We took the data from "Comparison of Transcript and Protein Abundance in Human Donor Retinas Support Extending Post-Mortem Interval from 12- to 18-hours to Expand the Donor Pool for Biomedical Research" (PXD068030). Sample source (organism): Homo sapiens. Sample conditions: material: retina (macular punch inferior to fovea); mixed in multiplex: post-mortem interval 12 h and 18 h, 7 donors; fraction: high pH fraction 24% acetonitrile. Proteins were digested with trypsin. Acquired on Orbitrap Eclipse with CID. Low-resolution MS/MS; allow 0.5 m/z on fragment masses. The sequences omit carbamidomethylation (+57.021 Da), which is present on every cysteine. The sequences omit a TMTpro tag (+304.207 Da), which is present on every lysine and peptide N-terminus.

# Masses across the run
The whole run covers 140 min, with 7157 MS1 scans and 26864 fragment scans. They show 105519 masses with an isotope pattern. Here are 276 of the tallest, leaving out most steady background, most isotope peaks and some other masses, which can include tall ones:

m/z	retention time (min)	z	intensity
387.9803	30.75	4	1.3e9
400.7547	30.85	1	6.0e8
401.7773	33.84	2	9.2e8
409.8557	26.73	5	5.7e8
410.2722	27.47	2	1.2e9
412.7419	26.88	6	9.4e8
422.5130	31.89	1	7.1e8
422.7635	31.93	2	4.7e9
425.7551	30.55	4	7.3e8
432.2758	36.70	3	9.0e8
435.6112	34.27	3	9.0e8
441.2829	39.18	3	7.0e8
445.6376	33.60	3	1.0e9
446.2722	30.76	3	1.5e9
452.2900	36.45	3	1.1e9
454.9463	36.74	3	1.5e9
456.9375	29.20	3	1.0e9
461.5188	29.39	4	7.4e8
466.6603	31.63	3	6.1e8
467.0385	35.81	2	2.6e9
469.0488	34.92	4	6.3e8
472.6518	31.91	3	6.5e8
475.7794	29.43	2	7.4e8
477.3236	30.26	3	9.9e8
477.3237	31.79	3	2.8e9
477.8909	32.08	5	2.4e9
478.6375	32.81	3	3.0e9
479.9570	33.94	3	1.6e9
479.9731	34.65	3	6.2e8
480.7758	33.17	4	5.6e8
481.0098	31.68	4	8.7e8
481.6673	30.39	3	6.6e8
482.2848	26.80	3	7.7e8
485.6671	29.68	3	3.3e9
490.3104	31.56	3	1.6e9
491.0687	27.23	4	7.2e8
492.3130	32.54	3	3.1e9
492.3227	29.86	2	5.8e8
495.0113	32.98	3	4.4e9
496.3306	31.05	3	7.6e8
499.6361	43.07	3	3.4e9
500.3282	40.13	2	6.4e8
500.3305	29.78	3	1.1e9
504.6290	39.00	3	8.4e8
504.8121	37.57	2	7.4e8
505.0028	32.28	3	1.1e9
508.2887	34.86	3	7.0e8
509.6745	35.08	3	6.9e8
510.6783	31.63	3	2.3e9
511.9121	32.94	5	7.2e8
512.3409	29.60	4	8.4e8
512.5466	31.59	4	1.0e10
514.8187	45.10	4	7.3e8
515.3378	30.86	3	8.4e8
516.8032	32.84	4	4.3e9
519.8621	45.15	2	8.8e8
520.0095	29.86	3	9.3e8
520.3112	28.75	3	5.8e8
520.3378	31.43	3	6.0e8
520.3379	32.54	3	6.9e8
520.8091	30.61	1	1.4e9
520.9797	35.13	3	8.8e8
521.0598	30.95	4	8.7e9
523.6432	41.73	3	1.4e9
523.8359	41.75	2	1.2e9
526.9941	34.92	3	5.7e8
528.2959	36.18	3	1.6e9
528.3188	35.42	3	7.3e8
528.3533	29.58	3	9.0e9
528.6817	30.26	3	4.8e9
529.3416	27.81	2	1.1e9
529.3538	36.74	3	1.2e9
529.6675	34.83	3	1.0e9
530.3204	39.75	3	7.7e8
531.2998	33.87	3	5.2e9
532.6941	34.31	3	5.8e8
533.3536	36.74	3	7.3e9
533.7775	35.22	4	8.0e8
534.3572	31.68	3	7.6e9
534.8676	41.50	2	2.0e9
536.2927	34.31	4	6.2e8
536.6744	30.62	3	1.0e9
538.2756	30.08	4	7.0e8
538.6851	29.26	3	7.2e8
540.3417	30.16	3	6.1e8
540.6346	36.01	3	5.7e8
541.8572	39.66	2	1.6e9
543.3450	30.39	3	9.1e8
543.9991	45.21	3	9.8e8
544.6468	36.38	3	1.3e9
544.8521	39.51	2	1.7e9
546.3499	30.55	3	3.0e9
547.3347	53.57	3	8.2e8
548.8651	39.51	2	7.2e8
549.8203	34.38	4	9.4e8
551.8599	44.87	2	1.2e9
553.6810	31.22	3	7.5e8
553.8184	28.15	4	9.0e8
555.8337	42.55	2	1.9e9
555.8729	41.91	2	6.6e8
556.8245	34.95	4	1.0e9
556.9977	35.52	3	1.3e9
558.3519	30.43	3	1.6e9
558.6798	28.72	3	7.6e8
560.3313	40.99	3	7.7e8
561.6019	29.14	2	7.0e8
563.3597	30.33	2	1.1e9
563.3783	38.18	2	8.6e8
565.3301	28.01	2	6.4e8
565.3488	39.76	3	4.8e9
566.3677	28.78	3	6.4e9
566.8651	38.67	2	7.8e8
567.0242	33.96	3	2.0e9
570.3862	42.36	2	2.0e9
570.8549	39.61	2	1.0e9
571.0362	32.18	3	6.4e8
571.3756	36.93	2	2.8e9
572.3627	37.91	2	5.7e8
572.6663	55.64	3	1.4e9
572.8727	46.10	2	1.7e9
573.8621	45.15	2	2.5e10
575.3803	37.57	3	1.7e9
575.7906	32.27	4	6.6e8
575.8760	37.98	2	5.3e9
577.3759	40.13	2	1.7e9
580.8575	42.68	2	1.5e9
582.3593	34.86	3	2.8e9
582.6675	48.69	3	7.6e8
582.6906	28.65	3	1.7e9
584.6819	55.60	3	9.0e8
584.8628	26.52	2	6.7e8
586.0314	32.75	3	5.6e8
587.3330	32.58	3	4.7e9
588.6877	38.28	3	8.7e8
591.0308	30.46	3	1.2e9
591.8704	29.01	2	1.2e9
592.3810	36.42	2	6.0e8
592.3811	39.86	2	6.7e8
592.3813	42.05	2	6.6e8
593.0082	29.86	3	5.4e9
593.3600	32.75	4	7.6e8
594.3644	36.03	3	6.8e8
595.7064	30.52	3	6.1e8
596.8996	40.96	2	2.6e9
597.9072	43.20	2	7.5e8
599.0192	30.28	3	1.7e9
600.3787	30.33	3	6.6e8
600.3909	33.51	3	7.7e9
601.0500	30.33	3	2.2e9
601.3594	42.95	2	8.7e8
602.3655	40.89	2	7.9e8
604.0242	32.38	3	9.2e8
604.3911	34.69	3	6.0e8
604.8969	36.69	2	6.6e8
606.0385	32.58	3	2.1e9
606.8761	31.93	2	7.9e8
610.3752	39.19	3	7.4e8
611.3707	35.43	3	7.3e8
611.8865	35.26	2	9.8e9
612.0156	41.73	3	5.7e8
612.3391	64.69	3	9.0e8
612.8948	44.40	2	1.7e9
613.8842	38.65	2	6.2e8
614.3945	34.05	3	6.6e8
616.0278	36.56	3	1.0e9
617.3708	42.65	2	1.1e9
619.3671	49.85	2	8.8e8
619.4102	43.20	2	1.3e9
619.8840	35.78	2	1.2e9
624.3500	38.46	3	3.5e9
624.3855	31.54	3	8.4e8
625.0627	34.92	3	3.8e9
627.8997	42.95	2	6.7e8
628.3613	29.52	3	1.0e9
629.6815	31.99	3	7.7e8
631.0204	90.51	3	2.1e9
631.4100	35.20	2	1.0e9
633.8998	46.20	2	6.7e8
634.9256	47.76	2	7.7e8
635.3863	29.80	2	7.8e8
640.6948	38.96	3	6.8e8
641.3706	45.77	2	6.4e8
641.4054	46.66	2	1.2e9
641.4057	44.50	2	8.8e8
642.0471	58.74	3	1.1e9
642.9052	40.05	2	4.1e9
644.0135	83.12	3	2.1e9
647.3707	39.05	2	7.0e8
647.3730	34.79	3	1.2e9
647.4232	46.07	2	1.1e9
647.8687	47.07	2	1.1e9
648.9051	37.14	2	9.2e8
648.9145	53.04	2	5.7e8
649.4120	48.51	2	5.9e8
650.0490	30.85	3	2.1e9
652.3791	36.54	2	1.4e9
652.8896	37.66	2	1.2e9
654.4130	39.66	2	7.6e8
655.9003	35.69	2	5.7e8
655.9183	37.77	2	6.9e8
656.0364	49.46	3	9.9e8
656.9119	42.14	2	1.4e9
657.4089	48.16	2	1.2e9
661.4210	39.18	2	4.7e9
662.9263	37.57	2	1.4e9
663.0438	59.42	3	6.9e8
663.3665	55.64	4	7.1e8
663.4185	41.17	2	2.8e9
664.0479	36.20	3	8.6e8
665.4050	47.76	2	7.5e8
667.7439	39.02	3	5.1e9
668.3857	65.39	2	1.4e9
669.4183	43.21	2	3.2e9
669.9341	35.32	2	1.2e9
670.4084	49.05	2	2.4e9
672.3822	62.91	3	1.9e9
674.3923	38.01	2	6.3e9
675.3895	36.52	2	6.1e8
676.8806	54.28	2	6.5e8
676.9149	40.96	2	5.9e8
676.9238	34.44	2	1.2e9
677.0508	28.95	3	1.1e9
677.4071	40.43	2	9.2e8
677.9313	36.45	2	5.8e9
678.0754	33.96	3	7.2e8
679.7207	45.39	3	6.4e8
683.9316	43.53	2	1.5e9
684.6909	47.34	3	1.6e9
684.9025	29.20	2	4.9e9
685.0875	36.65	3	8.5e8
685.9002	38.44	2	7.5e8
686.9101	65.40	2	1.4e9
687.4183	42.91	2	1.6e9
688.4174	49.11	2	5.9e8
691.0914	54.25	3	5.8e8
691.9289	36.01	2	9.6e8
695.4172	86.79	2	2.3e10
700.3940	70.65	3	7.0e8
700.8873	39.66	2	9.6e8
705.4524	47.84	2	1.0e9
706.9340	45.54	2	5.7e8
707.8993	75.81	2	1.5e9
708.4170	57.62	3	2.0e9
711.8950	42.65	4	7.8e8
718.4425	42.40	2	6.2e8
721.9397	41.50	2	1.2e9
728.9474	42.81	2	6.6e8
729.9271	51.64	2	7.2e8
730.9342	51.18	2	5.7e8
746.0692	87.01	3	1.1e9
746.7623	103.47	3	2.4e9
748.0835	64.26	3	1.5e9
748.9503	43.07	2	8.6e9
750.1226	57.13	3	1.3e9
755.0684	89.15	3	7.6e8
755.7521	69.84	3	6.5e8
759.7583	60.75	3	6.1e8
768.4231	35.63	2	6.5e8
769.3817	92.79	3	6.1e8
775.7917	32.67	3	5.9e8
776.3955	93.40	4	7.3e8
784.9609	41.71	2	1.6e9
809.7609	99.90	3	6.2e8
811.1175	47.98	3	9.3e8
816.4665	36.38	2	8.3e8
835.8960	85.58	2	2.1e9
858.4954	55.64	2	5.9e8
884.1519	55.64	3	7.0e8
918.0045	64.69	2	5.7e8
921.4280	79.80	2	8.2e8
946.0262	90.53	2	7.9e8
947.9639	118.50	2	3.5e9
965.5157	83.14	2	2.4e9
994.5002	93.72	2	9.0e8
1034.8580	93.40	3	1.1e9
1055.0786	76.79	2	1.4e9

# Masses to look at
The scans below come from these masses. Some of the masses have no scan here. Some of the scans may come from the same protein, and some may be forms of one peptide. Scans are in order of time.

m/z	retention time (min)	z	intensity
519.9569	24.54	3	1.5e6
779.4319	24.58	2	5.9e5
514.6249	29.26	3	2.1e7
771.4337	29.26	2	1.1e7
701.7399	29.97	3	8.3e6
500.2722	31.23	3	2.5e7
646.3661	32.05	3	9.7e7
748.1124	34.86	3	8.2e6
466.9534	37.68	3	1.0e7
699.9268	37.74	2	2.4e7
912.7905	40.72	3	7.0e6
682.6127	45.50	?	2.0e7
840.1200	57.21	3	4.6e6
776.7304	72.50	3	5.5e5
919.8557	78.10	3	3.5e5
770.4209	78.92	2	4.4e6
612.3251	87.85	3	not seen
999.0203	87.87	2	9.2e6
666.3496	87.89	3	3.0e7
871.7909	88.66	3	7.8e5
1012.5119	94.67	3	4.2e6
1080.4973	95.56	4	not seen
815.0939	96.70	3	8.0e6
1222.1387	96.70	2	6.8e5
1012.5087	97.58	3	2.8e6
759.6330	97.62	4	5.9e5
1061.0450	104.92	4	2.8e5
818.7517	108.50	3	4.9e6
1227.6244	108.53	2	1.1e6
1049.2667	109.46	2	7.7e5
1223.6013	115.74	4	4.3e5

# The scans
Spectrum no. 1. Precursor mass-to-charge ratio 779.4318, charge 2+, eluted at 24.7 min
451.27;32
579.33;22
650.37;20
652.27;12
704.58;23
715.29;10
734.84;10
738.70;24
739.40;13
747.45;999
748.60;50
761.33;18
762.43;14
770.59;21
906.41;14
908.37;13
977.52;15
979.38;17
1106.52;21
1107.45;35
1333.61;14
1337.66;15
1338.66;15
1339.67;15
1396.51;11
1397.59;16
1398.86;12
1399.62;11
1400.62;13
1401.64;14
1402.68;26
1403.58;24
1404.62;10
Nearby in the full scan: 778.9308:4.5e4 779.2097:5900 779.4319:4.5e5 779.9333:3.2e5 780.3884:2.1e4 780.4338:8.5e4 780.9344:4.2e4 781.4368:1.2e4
Best match: M(+15.99)EAQQAQK
Probability: 90%
Other candidates: none
Source protein: A-kinase anchor protein 12 (AKAP12, Q02952)
Peak annotations:
y(1)	451.27
y(2)	579.33
y(3)	650.37
b(3)	652.27
precursor-H2O++	770.59
b(5)	908.37
b(6)	979.38
y(7)	1106.52
b(7)	1107.45

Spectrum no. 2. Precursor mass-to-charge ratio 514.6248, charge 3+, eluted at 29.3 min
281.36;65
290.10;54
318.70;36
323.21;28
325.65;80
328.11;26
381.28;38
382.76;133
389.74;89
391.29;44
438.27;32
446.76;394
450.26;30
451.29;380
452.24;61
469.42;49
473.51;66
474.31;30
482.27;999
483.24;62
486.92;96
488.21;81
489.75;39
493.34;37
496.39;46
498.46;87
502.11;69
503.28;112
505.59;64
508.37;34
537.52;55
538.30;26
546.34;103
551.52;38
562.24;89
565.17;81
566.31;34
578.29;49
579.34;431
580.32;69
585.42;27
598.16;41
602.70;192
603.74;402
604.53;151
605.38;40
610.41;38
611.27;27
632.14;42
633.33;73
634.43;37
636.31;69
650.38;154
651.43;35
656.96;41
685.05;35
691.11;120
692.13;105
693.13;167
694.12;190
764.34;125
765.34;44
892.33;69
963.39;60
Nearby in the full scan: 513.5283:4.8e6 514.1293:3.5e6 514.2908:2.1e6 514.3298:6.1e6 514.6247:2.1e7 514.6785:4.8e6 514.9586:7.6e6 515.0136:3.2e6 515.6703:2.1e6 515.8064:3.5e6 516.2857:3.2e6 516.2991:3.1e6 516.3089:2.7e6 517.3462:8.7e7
Compared with scan 1, this peptide measures about 16.00 Da lighter. Shared peaks include that scan's y(1), y(2) and y(3). Shifted by that mass: scan 1's b(3) to 636.31, b(5) to 892.33, b(6) to 963.39.
Best match: MEAQQAQK
Probability: 99%
Other candidates: none
Source protein: A-kinase anchor protein 12 (AKAP12, Q02952)
Peak annotations:
y(3)++	325.65
b(4)++	382.76
y(4)++	389.74
b(5)++	446.76
y(1)	451.29
y(1) isotope	452.24
b(6)++	482.27
b(7)++	546.34
y(2)-NH3	562.24
b(2)	565.17
b(2) isotope	566.31
y(2)	579.34
y(2) isotope	580.32
y(3)-NH3	633.33
y(3)-NH3 isotope	634.43
b(3)	636.31
y(3)	650.38
y(3) isotope	651.43
b(4)	764.34
b(4) isotope	765.34
b(5)	892.33
b(6)	963.39

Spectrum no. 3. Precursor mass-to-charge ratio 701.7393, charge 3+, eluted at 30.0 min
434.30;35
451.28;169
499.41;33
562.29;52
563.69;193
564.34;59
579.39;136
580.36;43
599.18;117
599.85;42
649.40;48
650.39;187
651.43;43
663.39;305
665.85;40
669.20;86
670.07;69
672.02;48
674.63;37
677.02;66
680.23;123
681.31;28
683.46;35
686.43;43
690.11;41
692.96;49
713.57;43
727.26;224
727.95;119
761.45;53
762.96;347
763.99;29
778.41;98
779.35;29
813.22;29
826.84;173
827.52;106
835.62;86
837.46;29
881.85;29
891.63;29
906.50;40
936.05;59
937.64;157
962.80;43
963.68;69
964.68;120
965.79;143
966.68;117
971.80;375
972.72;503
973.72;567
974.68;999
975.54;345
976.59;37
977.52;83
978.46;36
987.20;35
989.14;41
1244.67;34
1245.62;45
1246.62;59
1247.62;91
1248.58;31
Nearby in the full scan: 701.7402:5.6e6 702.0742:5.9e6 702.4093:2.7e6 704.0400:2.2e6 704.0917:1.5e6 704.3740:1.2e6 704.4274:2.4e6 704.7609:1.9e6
Relative to scan 2, this peptide measures about 561.34 Da heavier. Shared peaks include that scan's y(1), y(2) and y(3). Moved by the same mass, divided by the ion's charge: that scan's b(4)++ to 663.39 (b(6)++ here), b(5)++ to 727.26 (b(7)++ here), b(6)++ to 762.96 (b(8)++ here).
Best match: EKMEAQQAQK
Probability: 99%
Other candidates: none
Source protein: A-kinase anchor protein 12 (AKAP12, Q02952)
Peak annotations:
y(1)	451.28
y(2)-NH3	562.29
b(4)++	563.69
y(2)	579.39
y(2) isotope	580.36
b(5)++	599.18
y(3)	650.39
y(3) isotope	651.43
b(6)++	663.39
b(7)++	727.26
y(4)-NH3	761.45
b(8)++	762.96
y(4)	778.41
y(4) isotope	779.35
y(9)++	835.62
y(5)	906.50
y(6)	977.52
y(6) isotope	978.46

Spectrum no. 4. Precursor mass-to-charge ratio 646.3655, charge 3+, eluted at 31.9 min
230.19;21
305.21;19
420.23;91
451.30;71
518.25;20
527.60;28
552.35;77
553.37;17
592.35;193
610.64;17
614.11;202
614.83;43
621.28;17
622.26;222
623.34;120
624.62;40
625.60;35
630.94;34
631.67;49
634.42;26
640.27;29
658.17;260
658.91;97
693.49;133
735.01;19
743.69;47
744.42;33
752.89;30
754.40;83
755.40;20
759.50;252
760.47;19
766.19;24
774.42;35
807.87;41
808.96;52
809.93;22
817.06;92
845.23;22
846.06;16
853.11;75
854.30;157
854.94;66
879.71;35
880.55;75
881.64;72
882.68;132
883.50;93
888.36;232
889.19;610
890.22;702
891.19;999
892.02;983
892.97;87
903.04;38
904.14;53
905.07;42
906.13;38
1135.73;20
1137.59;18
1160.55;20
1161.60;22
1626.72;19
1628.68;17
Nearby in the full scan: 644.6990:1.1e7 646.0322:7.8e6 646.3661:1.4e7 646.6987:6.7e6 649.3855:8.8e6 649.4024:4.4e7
Best match: DSDKEMATK
Probability: 99%
Other candidates: none
Source protein: A-kinase anchor protein 12 (AKAP12, Q02952)
Peak annotations:
b(1)	420.23
y(1)	451.30
y(2)	552.35
y(2) isotope	553.37
b(5)++	592.35
b(3)	622.26
y(3)	623.34
b(6)++ or y(6)++	658.17
b(7)++	693.49
y(4)	754.40
y(4) isotope	755.40
y(8)++	759.50

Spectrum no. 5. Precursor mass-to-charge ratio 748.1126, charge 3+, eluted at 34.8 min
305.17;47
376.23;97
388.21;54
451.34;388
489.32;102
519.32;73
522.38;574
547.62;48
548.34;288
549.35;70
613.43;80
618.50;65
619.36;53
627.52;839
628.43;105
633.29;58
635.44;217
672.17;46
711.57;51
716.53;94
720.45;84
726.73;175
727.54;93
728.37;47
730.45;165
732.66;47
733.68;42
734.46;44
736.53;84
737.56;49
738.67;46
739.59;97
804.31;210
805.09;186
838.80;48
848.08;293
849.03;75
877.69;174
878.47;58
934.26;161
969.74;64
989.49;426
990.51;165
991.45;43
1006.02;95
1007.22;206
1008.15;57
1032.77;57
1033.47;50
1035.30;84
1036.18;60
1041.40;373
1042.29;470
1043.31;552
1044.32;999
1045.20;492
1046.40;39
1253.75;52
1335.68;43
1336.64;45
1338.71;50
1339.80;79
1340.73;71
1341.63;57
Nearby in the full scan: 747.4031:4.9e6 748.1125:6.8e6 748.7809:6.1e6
Best match: AIGSTSKPQESPK
Probability: 99%
Other candidates: none
Source protein: DNA repair protein XRCC1 (XRCC1, P18887)
Peak annotations:
b(1)	376.23
y(1)	451.34
b(2)	489.32
y(2)	548.34
y(2) isotope	549.35
b(7)++	627.52
b(4)	633.29
y(3)	635.44
y(7)++	711.57
b(5)	734.46
b(10)++	804.31
b(11)++	848.08
y(11)++	877.69
y(12)++	934.26
y(6)	989.49
y(6) isotope	990.51
b(7)	1253.75

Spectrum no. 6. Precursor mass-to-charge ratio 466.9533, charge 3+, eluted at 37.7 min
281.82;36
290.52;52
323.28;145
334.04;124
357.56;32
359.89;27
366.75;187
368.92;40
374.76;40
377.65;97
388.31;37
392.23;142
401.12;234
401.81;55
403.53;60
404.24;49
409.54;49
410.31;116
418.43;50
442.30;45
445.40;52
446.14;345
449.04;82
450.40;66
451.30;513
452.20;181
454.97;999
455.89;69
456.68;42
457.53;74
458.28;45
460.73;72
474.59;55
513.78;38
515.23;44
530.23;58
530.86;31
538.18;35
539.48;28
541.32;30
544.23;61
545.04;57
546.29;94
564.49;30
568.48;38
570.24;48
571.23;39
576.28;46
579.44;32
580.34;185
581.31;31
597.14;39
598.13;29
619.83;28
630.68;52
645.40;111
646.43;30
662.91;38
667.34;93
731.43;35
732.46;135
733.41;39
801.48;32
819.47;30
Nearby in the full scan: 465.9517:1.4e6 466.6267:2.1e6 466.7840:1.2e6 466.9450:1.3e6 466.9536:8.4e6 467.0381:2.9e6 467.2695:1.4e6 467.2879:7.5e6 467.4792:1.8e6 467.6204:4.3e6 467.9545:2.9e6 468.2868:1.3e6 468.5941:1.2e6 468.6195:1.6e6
Best match: IQVSSEK
Probability: 99%
Other candidates: none
Source protein: Cell cycle and apoptosis regulator protein 2 (CCAR2, Q8N163)
Peak annotations:
b(3)++	323.28
b(4)++	366.75
y(4)++	377.65
b(5)-H2O++	401.12
b(5)++	410.31
y(1)	451.30
y(1) isotope	452.20
b(2)	546.29
y(2)	580.34
y(2) isotope	581.31
b(3)	645.40
b(3) isotope	646.43
y(3)	667.34
b(4)	732.46
b(4) isotope	733.41
b(5)	819.47

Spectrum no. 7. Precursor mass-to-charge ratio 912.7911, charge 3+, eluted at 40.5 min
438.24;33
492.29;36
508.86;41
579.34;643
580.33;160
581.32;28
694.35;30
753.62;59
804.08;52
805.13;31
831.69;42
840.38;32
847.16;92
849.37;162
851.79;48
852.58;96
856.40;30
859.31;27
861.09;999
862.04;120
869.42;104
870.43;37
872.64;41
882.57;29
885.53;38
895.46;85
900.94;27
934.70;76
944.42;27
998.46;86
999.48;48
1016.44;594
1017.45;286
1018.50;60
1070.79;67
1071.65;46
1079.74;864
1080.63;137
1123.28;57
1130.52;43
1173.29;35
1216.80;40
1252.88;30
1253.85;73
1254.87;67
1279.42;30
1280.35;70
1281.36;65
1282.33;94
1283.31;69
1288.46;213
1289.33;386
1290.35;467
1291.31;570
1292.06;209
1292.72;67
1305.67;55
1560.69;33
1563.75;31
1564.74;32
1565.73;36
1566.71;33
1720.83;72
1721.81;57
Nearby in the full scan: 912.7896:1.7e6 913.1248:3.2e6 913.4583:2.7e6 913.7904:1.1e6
Best match: SCSTEFNTGKPPQDSPYGR
Probability: 99%
Other candidates: none
Source protein: Phytanoyl-CoA hydroxylase-interacting protein-like (PHYHIPL, Q96FC7)
Peak annotations:
y(4)	492.29
y(5)	579.34
y(5) isotope	580.33
y(6)	694.35
y(11)++	753.62
y(12)++	804.08
y(13)++ or b(10)++	861.09
b(5)	869.42
b(5) isotope	870.43
y(14)++	934.70
b(6)-H2O or y(9)-H2O	998.46
y(9) or b(6)	1016.44
b(14)++	1079.74
b(7)	1130.52
y(18)++	1173.29
b(9)	1288.46

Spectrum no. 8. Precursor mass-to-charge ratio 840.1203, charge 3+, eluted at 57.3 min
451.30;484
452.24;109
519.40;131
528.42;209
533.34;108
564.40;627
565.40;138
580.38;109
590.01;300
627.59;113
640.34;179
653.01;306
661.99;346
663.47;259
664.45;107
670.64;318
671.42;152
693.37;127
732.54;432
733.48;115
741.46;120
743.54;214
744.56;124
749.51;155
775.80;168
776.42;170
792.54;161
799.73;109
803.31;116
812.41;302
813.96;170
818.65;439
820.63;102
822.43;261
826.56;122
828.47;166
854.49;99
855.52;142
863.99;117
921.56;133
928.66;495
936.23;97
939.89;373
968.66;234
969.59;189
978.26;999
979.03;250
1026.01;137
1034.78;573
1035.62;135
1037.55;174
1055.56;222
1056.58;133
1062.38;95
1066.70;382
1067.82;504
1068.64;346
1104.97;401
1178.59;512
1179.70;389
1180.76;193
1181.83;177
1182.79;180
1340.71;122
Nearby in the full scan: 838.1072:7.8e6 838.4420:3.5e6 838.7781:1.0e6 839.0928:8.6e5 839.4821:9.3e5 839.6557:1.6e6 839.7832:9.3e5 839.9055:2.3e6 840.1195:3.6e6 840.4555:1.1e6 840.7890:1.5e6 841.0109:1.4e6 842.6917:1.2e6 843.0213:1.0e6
Best match: LDHALNSPTSPCEEVIK
Probability: 99%
Other candidates: none
Source protein: Phytanoyl-CoA hydroxylase-interacting protein-like (PHYHIPL, Q96FC7)
Peak annotations:
y(1)	451.30
y(1) isotope	452.24
b(7)++	528.42
b(2)	533.34
y(2)	564.40
y(2) isotope	565.40
y(7)++	590.01
b(9)++	627.59
y(3)	663.47
y(3) isotope	664.45
b(10)++	670.64
y(10)++	732.54
b(4)	741.46
y(11)++	775.80
y(4)	792.54
b(12)++	799.73
b(5)	854.49
b(13)++	863.99
y(5)	921.56
b(14)++	928.66
b(6)	968.66
b(15)++	978.26
b(16)++	1034.78
b(7)-H2O	1037.55
b(7)	1055.56
b(7) isotope	1056.58
y(7)	1178.59
y(7) isotope	1179.70
b(10)	1340.71

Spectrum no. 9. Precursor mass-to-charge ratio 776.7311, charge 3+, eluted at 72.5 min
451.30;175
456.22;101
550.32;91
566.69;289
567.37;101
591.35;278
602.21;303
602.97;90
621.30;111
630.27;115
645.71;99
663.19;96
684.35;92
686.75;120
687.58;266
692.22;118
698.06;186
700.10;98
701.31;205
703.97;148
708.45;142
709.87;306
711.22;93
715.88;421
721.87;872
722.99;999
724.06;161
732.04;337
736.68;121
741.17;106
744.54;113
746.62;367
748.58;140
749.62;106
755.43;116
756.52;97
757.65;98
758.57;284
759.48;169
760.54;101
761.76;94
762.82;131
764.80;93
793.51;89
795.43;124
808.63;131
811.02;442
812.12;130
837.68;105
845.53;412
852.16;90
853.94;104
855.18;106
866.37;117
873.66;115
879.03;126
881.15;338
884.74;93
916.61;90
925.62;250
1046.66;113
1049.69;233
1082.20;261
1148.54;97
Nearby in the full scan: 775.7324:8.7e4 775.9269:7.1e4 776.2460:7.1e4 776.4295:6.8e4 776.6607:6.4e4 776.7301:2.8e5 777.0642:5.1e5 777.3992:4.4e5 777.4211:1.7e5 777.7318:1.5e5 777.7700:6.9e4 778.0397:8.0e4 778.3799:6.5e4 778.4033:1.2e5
Best match: TVQTAAANAASTAASSAAQNAF
Probability: 60%
Other candidates: something unlisted (40%)
Source protein: Secretory carrier-associated membrane protein 1 (SCAMP1, O15126), if the peptide is right
Peak annotations:
y(5)	550.32
y(6)	621.30
y(7)	708.45
b(13)-H2O++	722.99
b(13)++	732.04
y(8)	795.43
b(15)++	811.02
b(16)-H2O++	845.53
y(9)	866.37
b(17)-H2O++	881.15
b(18)++	925.62
b(20)++	1046.66
b(21)++	1082.20

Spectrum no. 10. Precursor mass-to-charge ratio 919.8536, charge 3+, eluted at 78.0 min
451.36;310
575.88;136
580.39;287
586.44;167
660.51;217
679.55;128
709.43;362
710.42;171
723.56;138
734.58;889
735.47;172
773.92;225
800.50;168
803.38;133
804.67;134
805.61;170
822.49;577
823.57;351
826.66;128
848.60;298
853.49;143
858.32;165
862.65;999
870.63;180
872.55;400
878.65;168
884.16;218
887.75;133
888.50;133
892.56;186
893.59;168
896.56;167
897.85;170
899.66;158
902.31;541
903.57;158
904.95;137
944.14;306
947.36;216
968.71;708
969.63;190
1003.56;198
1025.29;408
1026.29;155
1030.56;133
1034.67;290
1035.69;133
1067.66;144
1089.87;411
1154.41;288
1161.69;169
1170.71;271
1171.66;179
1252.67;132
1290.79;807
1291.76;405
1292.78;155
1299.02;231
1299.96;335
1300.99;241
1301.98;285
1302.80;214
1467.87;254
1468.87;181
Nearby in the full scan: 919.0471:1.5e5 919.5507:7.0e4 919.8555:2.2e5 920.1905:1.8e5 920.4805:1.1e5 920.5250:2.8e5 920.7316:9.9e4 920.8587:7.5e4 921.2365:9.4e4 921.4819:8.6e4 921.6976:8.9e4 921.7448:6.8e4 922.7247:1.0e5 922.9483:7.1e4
Best match: ILETGETLEPAGAHLVLEEK
Probability: 99%
Other candidates: none
Source protein: A-kinase anchor protein 12 (AKAP12, Q02952)
Peak annotations:
y(1)	451.36
y(2)	580.39
y(7)++	586.44
b(3)	660.51
y(3)	709.43
y(3) isotope	710.42
y(11)++	734.58
b(5)-H2O	800.50
y(4)	822.49
y(4) isotope	823.57
b(14)-H2O++	853.49
b(14)++	862.65
y(5)-H2O	903.57
b(16)++	968.71
b(17)++	1025.29
b(7)-H2O	1030.56
y(6)	1034.67
y(6) isotope	1035.69
b(18)++	1089.87
b(19)++	1154.41
b(8)	1161.69
y(19)++	1170.71
b(9)	1290.79
b(9) isotope	1291.76
y(9)	1299.96
y(9) isotope	1300.99
y(11)	1467.87
y(11) isotope	1468.87

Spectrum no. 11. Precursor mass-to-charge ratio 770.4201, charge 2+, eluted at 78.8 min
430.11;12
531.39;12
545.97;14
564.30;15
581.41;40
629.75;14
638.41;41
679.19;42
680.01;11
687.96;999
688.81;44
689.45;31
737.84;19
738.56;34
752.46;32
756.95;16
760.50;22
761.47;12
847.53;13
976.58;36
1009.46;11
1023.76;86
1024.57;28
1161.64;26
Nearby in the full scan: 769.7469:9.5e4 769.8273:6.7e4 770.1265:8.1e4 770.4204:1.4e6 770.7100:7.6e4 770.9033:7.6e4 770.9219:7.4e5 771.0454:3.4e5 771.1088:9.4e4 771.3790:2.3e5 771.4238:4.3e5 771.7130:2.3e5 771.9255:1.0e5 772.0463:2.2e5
Best match: IISAASEGGANVF
Probability: 90%
Other candidates: none
Source protein: Aspartate--tRNA ligase, cytoplasmic (DARS1, P14868)
Peak annotations:
b(2)	531.39
b(4)	689.45
b(5)	760.50
b(5) isotope	761.47
b(6)	847.53
b(7)	976.58
b(10)	1161.64

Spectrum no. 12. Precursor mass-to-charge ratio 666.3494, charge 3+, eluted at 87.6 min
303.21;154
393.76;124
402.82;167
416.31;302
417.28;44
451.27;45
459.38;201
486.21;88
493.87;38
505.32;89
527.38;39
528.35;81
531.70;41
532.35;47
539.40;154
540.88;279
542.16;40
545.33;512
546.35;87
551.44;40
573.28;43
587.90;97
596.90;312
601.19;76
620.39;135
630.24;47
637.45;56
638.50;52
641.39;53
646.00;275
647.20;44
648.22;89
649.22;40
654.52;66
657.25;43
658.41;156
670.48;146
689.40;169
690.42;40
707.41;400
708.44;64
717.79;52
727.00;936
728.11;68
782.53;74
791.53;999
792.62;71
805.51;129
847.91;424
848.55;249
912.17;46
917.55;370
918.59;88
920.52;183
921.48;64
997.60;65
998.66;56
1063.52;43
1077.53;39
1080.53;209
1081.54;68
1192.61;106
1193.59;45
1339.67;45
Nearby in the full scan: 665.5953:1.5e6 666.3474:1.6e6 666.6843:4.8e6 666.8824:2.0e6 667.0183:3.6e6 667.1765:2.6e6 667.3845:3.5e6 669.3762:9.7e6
Best match: TVDSPICDFLELQR
Probability: 99%
Other candidates: none
Source protein: Cell cycle and apoptosis regulator protein 2 (CCAR2, Q8N163)
Peak annotations:
y(2)	303.21
b(5)++	402.82
y(3)	416.31
y(3) isotope	417.28
b(6)++	459.38
b(2)	505.32
y(4)-H2O	527.38
y(4)-NH3	528.35
b(7)++	539.40
y(8)++	540.88
y(4)	545.33
y(4) isotope	546.35
b(8)-H2O++	587.90
b(8)++	596.90
b(3)	620.39
y(5)-NH3	641.39
y(10)++	646.00
y(5)	658.41
b(9)++	670.48
y(11)++ or b(4)-H2O	689.40
b(4)	707.41
b(4) isotope	708.44
b(10)++	727.00
b(11)-H2O++	782.53
b(11)++	791.53
y(6)	805.51
b(12)++	847.91
b(13)++	912.17
b(6)	917.55
b(6) isotope	918.59
y(7)	920.52
y(7) isotope	921.48
y(8)-NH3	1063.52
b(7)	1077.53
y(8)	1080.53
y(8) isotope	1081.54
b(8)	1192.61
b(9)	1339.67

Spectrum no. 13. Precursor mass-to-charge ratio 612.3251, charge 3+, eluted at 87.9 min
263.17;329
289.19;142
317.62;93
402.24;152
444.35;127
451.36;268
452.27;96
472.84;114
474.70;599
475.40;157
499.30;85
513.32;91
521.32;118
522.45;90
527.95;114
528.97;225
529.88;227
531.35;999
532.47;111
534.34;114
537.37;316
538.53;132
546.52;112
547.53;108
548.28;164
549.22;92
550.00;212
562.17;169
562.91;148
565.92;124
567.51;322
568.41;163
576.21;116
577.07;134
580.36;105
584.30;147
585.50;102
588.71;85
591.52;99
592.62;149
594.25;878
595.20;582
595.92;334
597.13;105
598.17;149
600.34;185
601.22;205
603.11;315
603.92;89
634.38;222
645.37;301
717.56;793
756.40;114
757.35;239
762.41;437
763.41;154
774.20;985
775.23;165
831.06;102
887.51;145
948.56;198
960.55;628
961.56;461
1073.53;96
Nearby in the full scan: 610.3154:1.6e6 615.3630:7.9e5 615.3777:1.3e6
Best match: N(+0.98)TIQWLENELNR
Probability: 98%
Other candidates: none
Source protein: Kinesin-1 heavy chain (KIF5B, P33176)
Peak annotations:
y(2)	289.19
y(3)	402.24
y(7)++	444.35
y(4)-H2O	513.32
b(2)	521.32
y(4)	531.35
y(4) isotope	532.47
y(8)++	537.37
b(7)++	595.92
y(9)++	601.22
b(3)	634.38
y(5)	645.37
b(9)++	717.56
y(6)-NH3	757.35
b(4)	762.41
b(4) isotope	763.41
b(10)++	774.20
b(11)++	831.06
y(7)	887.51
b(5)	948.56
y(8)	1073.53

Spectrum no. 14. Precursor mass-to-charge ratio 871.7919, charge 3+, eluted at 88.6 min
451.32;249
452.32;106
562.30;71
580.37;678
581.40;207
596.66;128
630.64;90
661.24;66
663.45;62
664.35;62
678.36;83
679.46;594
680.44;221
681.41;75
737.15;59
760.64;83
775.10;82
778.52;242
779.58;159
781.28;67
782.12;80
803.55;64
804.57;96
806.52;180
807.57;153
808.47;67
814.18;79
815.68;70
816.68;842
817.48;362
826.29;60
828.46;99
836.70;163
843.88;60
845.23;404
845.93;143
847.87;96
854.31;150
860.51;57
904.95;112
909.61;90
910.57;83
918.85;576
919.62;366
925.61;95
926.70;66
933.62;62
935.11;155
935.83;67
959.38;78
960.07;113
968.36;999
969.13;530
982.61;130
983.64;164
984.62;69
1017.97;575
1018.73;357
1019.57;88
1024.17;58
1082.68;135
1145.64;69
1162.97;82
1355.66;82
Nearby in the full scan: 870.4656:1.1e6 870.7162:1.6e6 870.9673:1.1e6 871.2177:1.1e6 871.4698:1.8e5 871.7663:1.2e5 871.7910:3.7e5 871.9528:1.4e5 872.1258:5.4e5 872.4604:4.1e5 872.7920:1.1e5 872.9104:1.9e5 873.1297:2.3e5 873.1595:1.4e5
Best match: SLADIEEEYNYGFVVEK
Probability: 99%
Other candidates: none
Source protein: Multivesicular body subunit 12A (MVB12A, Q96EY5)
Peak annotations:
y(1)	451.32
y(2)-H2O	562.30
y(2)	580.37
y(2) isotope	581.40
b(8)++	596.66
y(8)++	630.64
a(4)	663.45
y(3)	679.46
y(3) isotope	680.44
y(4)	778.52
y(4) isotope	779.58
b(5)	804.57
b(11)++	816.68
b(12)++	845.23
b(13)-H2O++	909.61
b(13)++	918.85
y(5)	925.61
y(5) isotope	926.70
b(6)	933.62
b(14)++	968.36
y(6)	982.61
b(15)++	1017.97
y(7)	1145.64

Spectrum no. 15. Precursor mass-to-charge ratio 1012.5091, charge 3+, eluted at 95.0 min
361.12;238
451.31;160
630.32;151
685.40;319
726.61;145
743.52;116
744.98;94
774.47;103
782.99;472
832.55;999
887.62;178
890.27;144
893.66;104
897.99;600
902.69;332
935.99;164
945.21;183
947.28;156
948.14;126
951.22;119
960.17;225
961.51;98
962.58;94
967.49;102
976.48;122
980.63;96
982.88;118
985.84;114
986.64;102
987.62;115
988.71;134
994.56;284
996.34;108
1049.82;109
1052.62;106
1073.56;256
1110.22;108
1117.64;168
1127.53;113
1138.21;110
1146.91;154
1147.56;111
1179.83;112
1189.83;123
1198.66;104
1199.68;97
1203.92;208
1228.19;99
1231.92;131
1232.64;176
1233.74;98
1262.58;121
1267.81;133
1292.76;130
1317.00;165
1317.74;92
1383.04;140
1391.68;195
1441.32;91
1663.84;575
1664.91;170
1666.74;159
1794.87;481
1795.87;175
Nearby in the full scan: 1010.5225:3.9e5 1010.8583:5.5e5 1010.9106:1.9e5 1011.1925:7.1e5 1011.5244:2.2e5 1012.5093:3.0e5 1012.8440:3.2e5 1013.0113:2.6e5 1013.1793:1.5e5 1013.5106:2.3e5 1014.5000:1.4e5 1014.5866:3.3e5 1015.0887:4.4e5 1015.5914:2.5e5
Best match: LLESLQEN(+0.98)HFQEDEQFLGAVMPR
Probability: 98%
Other candidates: none
Source protein: Selenide, water dikinase 1 (SEPHS1, P49903)
Peak annotations:
y(6)	630.32
b(9)++	685.40
y(7)	743.52
a(5)	832.55
b(12)++	887.62
y(8)	890.27
y(15)++	902.69
b(13)-H2O++	935.99
b(13)++	945.21
y(16)++	960.17
b(6)	988.71
b(15)++	1073.56
b(7)	1117.64
b(16)-H2O++	1138.21
b(16)++	1146.91
y(10)	1147.56
b(17)++	1203.92
b(8)	1232.64
b(8) isotope	1233.74
y(11)	1262.58
b(19)++	1267.81
b(20)++	1317.00
b(21)++	1383.04
y(12)	1391.68
y(14)	1666.74

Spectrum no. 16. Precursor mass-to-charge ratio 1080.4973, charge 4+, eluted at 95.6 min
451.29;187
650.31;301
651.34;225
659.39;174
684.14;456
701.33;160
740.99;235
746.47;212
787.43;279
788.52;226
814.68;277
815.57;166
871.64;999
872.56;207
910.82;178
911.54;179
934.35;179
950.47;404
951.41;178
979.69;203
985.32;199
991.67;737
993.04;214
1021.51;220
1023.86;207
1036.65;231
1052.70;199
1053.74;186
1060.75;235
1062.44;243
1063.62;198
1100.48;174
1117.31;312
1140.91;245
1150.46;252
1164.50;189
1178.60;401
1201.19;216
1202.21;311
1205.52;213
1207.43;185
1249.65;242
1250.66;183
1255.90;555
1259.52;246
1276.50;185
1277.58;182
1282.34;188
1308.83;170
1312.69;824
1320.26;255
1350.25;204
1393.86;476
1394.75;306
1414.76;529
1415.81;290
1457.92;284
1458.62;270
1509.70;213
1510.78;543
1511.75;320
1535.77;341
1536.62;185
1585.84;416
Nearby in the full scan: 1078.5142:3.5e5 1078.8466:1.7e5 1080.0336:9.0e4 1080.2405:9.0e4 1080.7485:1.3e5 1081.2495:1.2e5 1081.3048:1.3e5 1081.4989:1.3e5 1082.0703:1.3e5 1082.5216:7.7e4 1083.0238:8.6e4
Best match: YEVSHDFAINFNPEDDECEGIQGVVEAYQNCLPR
Probability: 90%
Other candidates: none
Source protein: Copine-7 (CPNE7, Q9UBL6)
Peak annotations:
y(5)	659.39
b(9)++	684.14
b(10)++	740.99
y(6)	787.43
b(11)++	814.68
b(12)++	871.64
y(7)	950.47
y(7) isotope	951.41
y(8)	1021.51
y(9)	1150.46
b(7)-H2O or b(17)++	1164.50
y(10)	1249.65
y(10) isotope	1250.66
b(19)++	1308.83
b(21)++	1393.86
b(22)++	1457.92
b(24)++	1535.77

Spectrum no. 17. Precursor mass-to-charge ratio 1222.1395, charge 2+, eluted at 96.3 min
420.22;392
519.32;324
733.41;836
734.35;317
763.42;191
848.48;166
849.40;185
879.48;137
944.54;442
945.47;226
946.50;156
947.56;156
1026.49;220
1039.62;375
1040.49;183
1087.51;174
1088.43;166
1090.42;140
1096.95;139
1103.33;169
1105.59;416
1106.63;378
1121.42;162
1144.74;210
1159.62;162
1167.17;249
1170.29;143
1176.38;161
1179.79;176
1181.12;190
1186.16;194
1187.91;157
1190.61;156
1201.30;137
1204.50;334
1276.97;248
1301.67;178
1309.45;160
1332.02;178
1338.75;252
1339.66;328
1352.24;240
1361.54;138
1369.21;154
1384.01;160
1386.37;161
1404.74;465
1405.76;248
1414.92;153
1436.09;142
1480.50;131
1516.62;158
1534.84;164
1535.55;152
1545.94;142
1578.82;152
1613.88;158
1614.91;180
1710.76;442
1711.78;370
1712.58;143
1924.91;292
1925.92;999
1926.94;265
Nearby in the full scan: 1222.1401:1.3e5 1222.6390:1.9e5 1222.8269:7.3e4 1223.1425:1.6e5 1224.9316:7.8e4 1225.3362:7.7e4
Best match: DVPFFEGLEGSIDTGITVSR
Probability: 90%
Other candidates: none
Source protein: A-kinase anchor protein 12 (AKAP12, Q02952)
Peak annotations:
b(1)	420.22
b(2)	519.32
y(7)	733.41
y(7) isotope	734.35
b(4)	763.42
y(8)	848.48
y(9)-NH3	944.54
y(9)-NH3 isotope	945.47
b(6)	1039.62
b(6) isotope	1040.49
y(11)	1105.59
b(9)	1338.75
y(14)	1404.74
y(14) isotope	1405.76
b(13)	1710.76
b(13) isotope	1711.78
y(18)	1924.91

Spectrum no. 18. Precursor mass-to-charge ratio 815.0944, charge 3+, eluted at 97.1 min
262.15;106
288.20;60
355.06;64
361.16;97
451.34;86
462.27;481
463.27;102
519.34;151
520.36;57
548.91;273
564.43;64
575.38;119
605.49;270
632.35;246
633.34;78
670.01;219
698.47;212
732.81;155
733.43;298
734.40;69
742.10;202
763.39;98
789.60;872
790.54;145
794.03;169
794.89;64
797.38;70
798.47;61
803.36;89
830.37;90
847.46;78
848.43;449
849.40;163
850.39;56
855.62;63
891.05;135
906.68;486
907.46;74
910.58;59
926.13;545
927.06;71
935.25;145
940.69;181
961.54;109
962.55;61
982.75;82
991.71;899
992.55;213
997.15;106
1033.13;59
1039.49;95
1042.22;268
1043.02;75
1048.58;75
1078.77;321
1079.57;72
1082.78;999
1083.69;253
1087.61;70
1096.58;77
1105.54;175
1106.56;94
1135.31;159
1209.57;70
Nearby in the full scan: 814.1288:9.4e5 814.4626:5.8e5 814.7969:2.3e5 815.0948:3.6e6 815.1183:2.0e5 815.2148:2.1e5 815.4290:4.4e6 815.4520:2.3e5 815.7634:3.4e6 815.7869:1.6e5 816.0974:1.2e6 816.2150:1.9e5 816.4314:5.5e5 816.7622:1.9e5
The same neutral mass as scan 17, at another charge. The peaks in common include that scan's b(2), b(4), b(6), y(7), y(8) and y(11).
Best match: DVPFFEGLEGSIDTGITVSR
Probability: 99%
Other candidates: none
Source protein: A-kinase anchor protein 12 (AKAP12, Q02952)
Peak annotations:
y(2)	262.15
y(5)++	288.20
y(3)	361.16
y(4)	462.27
y(4) isotope	463.27
b(2)	519.34
b(2) isotope	520.36
b(7)++	548.91
y(5)	575.38
b(8)++	605.49
y(6)	632.35
y(6) isotope	633.34
b(9)++	670.01
b(10)++	698.47
y(7)	733.43
y(7) isotope	734.40
b(11)++	742.10
b(4)	763.39
b(12)-H2O++	789.60
y(8)-H2O	830.37
y(8)	848.43
y(8) isotope	849.40
b(14)++	906.68
b(5)	910.58
b(15)-H2O++	926.13
b(15)++	935.25
y(9)	961.54
y(9) isotope	962.55
b(16)++	991.71
b(17)-H2O++	1033.13
b(6)	1039.49
b(17)++	1042.22
y(10)	1048.58
b(18)-H2O++	1082.78
y(11)-H2O	1087.61
b(7)	1096.58
y(11)	1105.54
y(11) isotope	1106.56
b(19)++	1135.31
b(8)	1209.57

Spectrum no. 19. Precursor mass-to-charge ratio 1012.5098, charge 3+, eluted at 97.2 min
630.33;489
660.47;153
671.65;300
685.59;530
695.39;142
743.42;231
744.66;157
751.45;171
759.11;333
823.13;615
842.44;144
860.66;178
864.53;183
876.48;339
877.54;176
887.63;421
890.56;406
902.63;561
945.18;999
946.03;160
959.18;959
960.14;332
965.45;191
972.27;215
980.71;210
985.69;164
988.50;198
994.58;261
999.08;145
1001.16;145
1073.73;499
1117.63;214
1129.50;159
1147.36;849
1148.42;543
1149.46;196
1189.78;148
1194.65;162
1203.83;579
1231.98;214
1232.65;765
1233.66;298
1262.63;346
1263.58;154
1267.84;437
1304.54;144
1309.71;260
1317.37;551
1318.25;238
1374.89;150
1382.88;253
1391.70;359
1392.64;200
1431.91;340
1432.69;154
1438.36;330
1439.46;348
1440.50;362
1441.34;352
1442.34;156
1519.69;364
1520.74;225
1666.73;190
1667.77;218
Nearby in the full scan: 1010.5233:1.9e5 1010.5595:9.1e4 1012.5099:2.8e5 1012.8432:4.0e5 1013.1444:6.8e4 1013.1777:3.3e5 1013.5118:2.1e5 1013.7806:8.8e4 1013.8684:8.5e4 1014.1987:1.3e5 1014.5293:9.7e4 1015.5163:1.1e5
Same precursor as scan 15, but 2 min later. Recurring here: scan 15's b(21)++, y(6), y(7), y(8), y(11), y(12), y(14) and y(15)++.
Best match: LLESLQEN(+0.98)HFQEDEQFLGAVMPR
Probability: 98%
Other candidates: none
Source protein: Selenide, water dikinase 1 (SEPHS1, P49903)
Peak annotations:
y(6)	630.33
b(3)	660.47
b(9)++	685.59
y(7)	743.42
y(13)-H2O++	751.45
b(10)++	759.11
b(11)++	823.13
b(5)-H2O	842.44
b(5)	860.66
b(12)++	887.63
y(8)	890.56
y(15)++	902.63
b(13)++	945.18
b(6)	988.50
b(15)++	1073.73
b(7)	1117.63
y(10)-H2O	1129.50
b(16)++	1147.36
b(17)-H2O++	1194.65
b(17)++	1203.83
b(18)++	1231.98
b(8)	1232.65
b(8) isotope	1233.66
y(11)	1262.63
y(11) isotope	1263.58
b(19)++	1267.84
y(22)++	1309.71
b(20)++	1317.37
b(21)++	1382.88
y(12)	1391.70
y(12) isotope	1392.64
y(13)	1519.69
y(13) isotope	1520.74
y(14)	1666.73
y(14) isotope	1667.77

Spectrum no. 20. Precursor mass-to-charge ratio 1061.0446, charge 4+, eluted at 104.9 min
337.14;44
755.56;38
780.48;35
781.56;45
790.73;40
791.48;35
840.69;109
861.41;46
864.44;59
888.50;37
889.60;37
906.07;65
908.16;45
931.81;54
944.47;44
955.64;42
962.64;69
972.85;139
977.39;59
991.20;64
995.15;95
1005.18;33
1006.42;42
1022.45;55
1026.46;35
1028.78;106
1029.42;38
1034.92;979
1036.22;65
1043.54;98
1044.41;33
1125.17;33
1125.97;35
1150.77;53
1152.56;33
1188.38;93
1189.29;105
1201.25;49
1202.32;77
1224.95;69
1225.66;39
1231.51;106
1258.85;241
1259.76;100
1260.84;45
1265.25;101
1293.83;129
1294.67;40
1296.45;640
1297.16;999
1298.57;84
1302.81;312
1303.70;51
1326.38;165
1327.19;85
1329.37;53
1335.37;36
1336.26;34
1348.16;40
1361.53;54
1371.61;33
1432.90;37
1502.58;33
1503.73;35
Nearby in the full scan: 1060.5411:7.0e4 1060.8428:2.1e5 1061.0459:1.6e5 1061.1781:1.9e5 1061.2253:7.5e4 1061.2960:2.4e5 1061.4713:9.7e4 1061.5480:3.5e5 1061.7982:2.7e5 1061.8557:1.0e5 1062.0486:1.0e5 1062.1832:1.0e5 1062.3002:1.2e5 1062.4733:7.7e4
Best match: KQVTPSAIQSETEQLQAAAMAAEAEQQLETIACS
Probability: 60%
Other candidates: something unlisted (40%)
Source protein: Zinc finger and BTB domain-containing protein 14 (ZBTB14, O43829), if the peptide is right
Peak annotations:
y(3)	337.14
b(9)++	781.56
b(15)++	1125.17
b(16)++	1189.29
b(17)++	1224.95
y(11)-H2O	1231.51
y(24)++	1297.16
b(7)-H2O	1302.81
y(14)-H2O	1502.58
y(14)-NH3	1503.73

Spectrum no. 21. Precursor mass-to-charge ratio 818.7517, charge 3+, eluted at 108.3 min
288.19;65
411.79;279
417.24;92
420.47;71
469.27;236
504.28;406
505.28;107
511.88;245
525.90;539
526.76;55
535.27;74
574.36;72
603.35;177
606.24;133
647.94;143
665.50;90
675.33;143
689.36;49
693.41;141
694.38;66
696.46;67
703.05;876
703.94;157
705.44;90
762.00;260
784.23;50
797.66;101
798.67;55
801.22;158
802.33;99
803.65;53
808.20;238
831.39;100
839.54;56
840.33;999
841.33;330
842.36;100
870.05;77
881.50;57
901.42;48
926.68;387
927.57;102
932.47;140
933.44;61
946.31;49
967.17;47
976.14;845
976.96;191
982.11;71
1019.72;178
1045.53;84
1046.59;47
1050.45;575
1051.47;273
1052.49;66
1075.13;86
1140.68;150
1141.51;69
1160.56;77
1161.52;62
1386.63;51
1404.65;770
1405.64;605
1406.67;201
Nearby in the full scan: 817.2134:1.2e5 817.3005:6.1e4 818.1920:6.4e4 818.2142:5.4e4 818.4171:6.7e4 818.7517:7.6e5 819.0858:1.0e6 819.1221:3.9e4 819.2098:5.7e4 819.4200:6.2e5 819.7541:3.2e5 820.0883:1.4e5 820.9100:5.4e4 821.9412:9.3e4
Best match: DDASM(+15.99)PLPFDLTDIVSELR
Probability: 99%
Other candidates: none
Source protein: Alpha-ketoglutarate-dependent dioxygenase FTO (FTO, Q9C0B1)
Peak annotations:
y(2)	288.19
y(3)	417.24
b(6)++	469.27
y(4)	504.28
y(4) isotope	505.28
b(7)++	525.90
b(2)	535.27
y(5)	603.35
b(3)	606.24
b(9)++	647.94
b(4)-H2O	675.33
b(4)	693.41
b(4) isotope	694.38
b(10)-H2O++	696.46
y(12)++	703.05
b(10)++	705.44
b(11)++	762.00
y(14)++	808.20
y(7)	831.39
b(5)	840.33
b(5) isotope	841.33
b(13)++	870.05
y(15)++	881.50
b(14)++	926.68
y(8)	932.47
y(8) isotope	933.44
b(15)-H2O++	967.17
b(15)++	976.14
b(16)++	1019.72
y(9)	1045.53
y(9) isotope	1046.59
b(7)	1050.45
b(7) isotope	1051.47
b(17)-H2O++	1075.13
b(18)++	1140.68
y(10)	1160.56
y(10) isotope	1161.52
y(12)-H2O	1386.63
y(12)	1404.65
y(12) isotope	1405.64

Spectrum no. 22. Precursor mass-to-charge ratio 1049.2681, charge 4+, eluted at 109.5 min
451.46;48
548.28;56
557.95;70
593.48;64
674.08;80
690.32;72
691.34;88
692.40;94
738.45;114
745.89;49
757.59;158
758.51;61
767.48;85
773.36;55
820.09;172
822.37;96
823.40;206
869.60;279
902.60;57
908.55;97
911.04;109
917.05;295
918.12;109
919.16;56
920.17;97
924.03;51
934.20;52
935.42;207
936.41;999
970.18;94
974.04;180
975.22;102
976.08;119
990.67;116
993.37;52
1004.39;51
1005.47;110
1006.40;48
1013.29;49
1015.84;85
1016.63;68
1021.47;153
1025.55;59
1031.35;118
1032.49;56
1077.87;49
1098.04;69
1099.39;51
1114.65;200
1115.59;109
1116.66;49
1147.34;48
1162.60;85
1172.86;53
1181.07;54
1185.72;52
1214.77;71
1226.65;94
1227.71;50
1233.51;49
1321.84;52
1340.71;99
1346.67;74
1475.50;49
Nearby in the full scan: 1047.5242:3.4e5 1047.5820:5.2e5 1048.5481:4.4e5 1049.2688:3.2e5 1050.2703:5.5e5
Best match: QQLVELVAEQADLEQTFNPSDPDCVDRLLQ(+0.98)CTR selected as M+1
Probability: 50%
Other candidates: something unlisted (50%)
Source protein: Apoptosis inhibitor 5 (API5, Q9BZZ5), if the peptide is right
Peak annotations:
y(4)-NH3	548.28
b(11)++	757.59
y(12)++	767.48
b(5)	902.60
y(15)++	917.05
b(14)++	936.41
y(16)++	974.04
b(6)	1015.84
b(7)	1114.65
b(7) isotope	1115.59
b(18)++	1181.07
b(8)	1185.72
y(20)++	1226.65
y(22)++	1340.71

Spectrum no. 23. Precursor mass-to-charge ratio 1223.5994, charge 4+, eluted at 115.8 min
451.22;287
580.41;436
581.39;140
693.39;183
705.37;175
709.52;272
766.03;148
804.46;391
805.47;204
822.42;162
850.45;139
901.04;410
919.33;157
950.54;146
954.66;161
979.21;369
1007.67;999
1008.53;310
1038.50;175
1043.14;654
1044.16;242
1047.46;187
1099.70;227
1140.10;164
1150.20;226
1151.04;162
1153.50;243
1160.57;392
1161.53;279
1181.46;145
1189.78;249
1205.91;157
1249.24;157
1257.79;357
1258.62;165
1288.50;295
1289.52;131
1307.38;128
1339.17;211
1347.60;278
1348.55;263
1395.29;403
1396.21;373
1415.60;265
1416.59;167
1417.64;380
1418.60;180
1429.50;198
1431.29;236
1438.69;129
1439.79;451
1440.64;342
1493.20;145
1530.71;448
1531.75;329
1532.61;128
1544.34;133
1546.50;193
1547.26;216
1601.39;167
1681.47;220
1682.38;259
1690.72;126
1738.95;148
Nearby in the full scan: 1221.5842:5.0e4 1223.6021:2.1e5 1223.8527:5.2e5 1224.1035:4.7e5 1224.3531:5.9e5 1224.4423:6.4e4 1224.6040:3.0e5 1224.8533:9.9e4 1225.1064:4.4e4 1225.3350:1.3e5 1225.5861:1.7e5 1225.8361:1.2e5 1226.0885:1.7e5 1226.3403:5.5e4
Best match: AESLVDQIQELCDTQDEVSQTLAGGVTNGLDFDSEELEK
Probability: 99%
Other candidates: none
Source protein: Charged multivesicular body protein 7 (CHMP7, Q8WUX9)
Peak annotations:
y(1)	451.22
y(2)	580.41
y(2) isotope	581.39
y(3)	693.39
b(4)	705.37
b(11)++	766.03
b(5)	804.46
b(5) isotope	805.47
y(4)	822.42
y(12)++	850.45
y(13)++	901.04
b(6)	919.33
y(14)++	950.54
y(16)++	1007.67
y(6)	1038.50
y(17)++	1043.14
b(7)	1047.46
y(18)++	1099.70
b(17)++	1140.10
y(19)++	1150.20
y(7)	1153.50
b(8)	1160.57
b(8) isotope	1161.53
y(21)++	1257.79
y(22)++	1307.38
b(21)++	1347.60
b(22)-H2O++	1395.29
y(9)	1415.60
y(9) isotope	1416.59
b(10)	1417.64
b(10) isotope	1418.60
y(24)++	1429.50
b(23)++	1439.79
y(25)++	1493.20
b(11)	1530.71
b(11) isotope	1531.75
b(26)++	1546.50
y(27)++	1601.39
y(28)++	1681.47
b(29)++	1682.38
b(12)	1690.72
b(30)++	1738.95

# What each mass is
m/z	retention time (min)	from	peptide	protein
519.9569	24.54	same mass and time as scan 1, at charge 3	M(+15.99)EAQQAQK	AKAP12
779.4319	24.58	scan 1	M(+15.99)EAQQAQK	AKAP12
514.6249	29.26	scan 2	MEAQQAQK	AKAP12
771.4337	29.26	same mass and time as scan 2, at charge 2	MEAQQAQK	AKAP12
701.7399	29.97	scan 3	EKMEAQQAQK	AKAP12
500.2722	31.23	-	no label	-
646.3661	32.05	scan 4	DSDKEMATK	AKAP12
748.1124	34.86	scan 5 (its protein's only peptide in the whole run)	AIGSTSKPQESPK	XRCC1 (rests on one peptide)
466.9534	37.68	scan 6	IQVSSEK	CCAR2
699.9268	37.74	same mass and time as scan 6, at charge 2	IQVSSEK	CCAR2
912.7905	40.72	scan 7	SCSTEFNTGKPPQDSPYGR	PHYHIPL
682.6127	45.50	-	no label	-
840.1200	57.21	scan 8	LDHALNSPTSPCEEVIK	PHYHIPL
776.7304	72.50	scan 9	TVQTAAANAASTAASSAAQNAF (uncertain)	SCAMP1, if the peptide is right
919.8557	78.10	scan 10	ILETGETLEPAGAHLVLEEK	AKAP12
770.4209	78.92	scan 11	IISAASEGGANVF	DARS1
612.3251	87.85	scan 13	N(+0.98)TIQWLENELNR	KIF5B
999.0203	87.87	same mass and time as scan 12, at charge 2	TVDSPICDFLELQR	CCAR2
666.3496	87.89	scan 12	TVDSPICDFLELQR	CCAR2
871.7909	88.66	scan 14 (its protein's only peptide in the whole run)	SLADIEEEYNYGFVVEK	MVB12A (rests on one peptide)
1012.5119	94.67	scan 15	LLESLQEN(+0.98)HFQEDEQFLGAVMPR	SEPHS1
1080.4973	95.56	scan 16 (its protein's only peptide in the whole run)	YEVSHDFAINFNPEDDECEGIQGVVEAYQNCLPR	CPNE7 (rests on one peptide)
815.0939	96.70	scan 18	DVPFFEGLEGSIDTGITVSR	AKAP12
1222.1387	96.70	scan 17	DVPFFEGLEGSIDTGITVSR	AKAP12
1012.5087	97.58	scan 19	LLESLQEN(+0.98)HFQEDEQFLGAVMPR	SEPHS1
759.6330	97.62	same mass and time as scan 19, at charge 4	LLESLQEN(+0.98)HFQEDEQFLGAVMPR	SEPHS1
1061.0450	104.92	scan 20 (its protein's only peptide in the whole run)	KQVTPSAIQSETEQLQAAAMAAEAEQQLETIACS (uncertain)	ZBTB14, if the peptide is right (rests on one peptide)
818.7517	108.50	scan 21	DDASM(+15.99)PLPFDLTDIVSELR	FTO
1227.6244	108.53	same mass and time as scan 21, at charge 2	DDASM(+15.99)PLPFDLTDIVSELR	FTO
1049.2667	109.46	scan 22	QQLVELVAEQADLEQTFNPSDPDCVDRLLQ(+0.98)CTR selected as M+1 (only a guess)	API5, if the peptide is right
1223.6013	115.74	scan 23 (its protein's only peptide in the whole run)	AESLVDQIQELCDTQDEVSQTLAGGVTNGLDFDSEELEK	CHMP7 (rests on one peptide)

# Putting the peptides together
- Scans 1, 2, 3, 4, 10, 17 and 18: 5 peptides of A-kinase anchor protein 12 (AKAP12, Q02952). These scans cover residues 119-127, 858-867, 1277-1296 and 1437-1456 of its 1782 residues.
- Scans 6 and 12: 2 peptides of Cell cycle and apoptosis regulator protein 2 (CCAR2, Q8N163). These scans cover residues 232-245 and 281-287 of its 923 residues.
- Scans 7 and 8: 2 peptides of Phytanoyl-CoA hydroxylase-interacting protein-like (PHYHIPL, Q96FC7). These scans cover residues 6-22 and 231-249 of its 376 residues.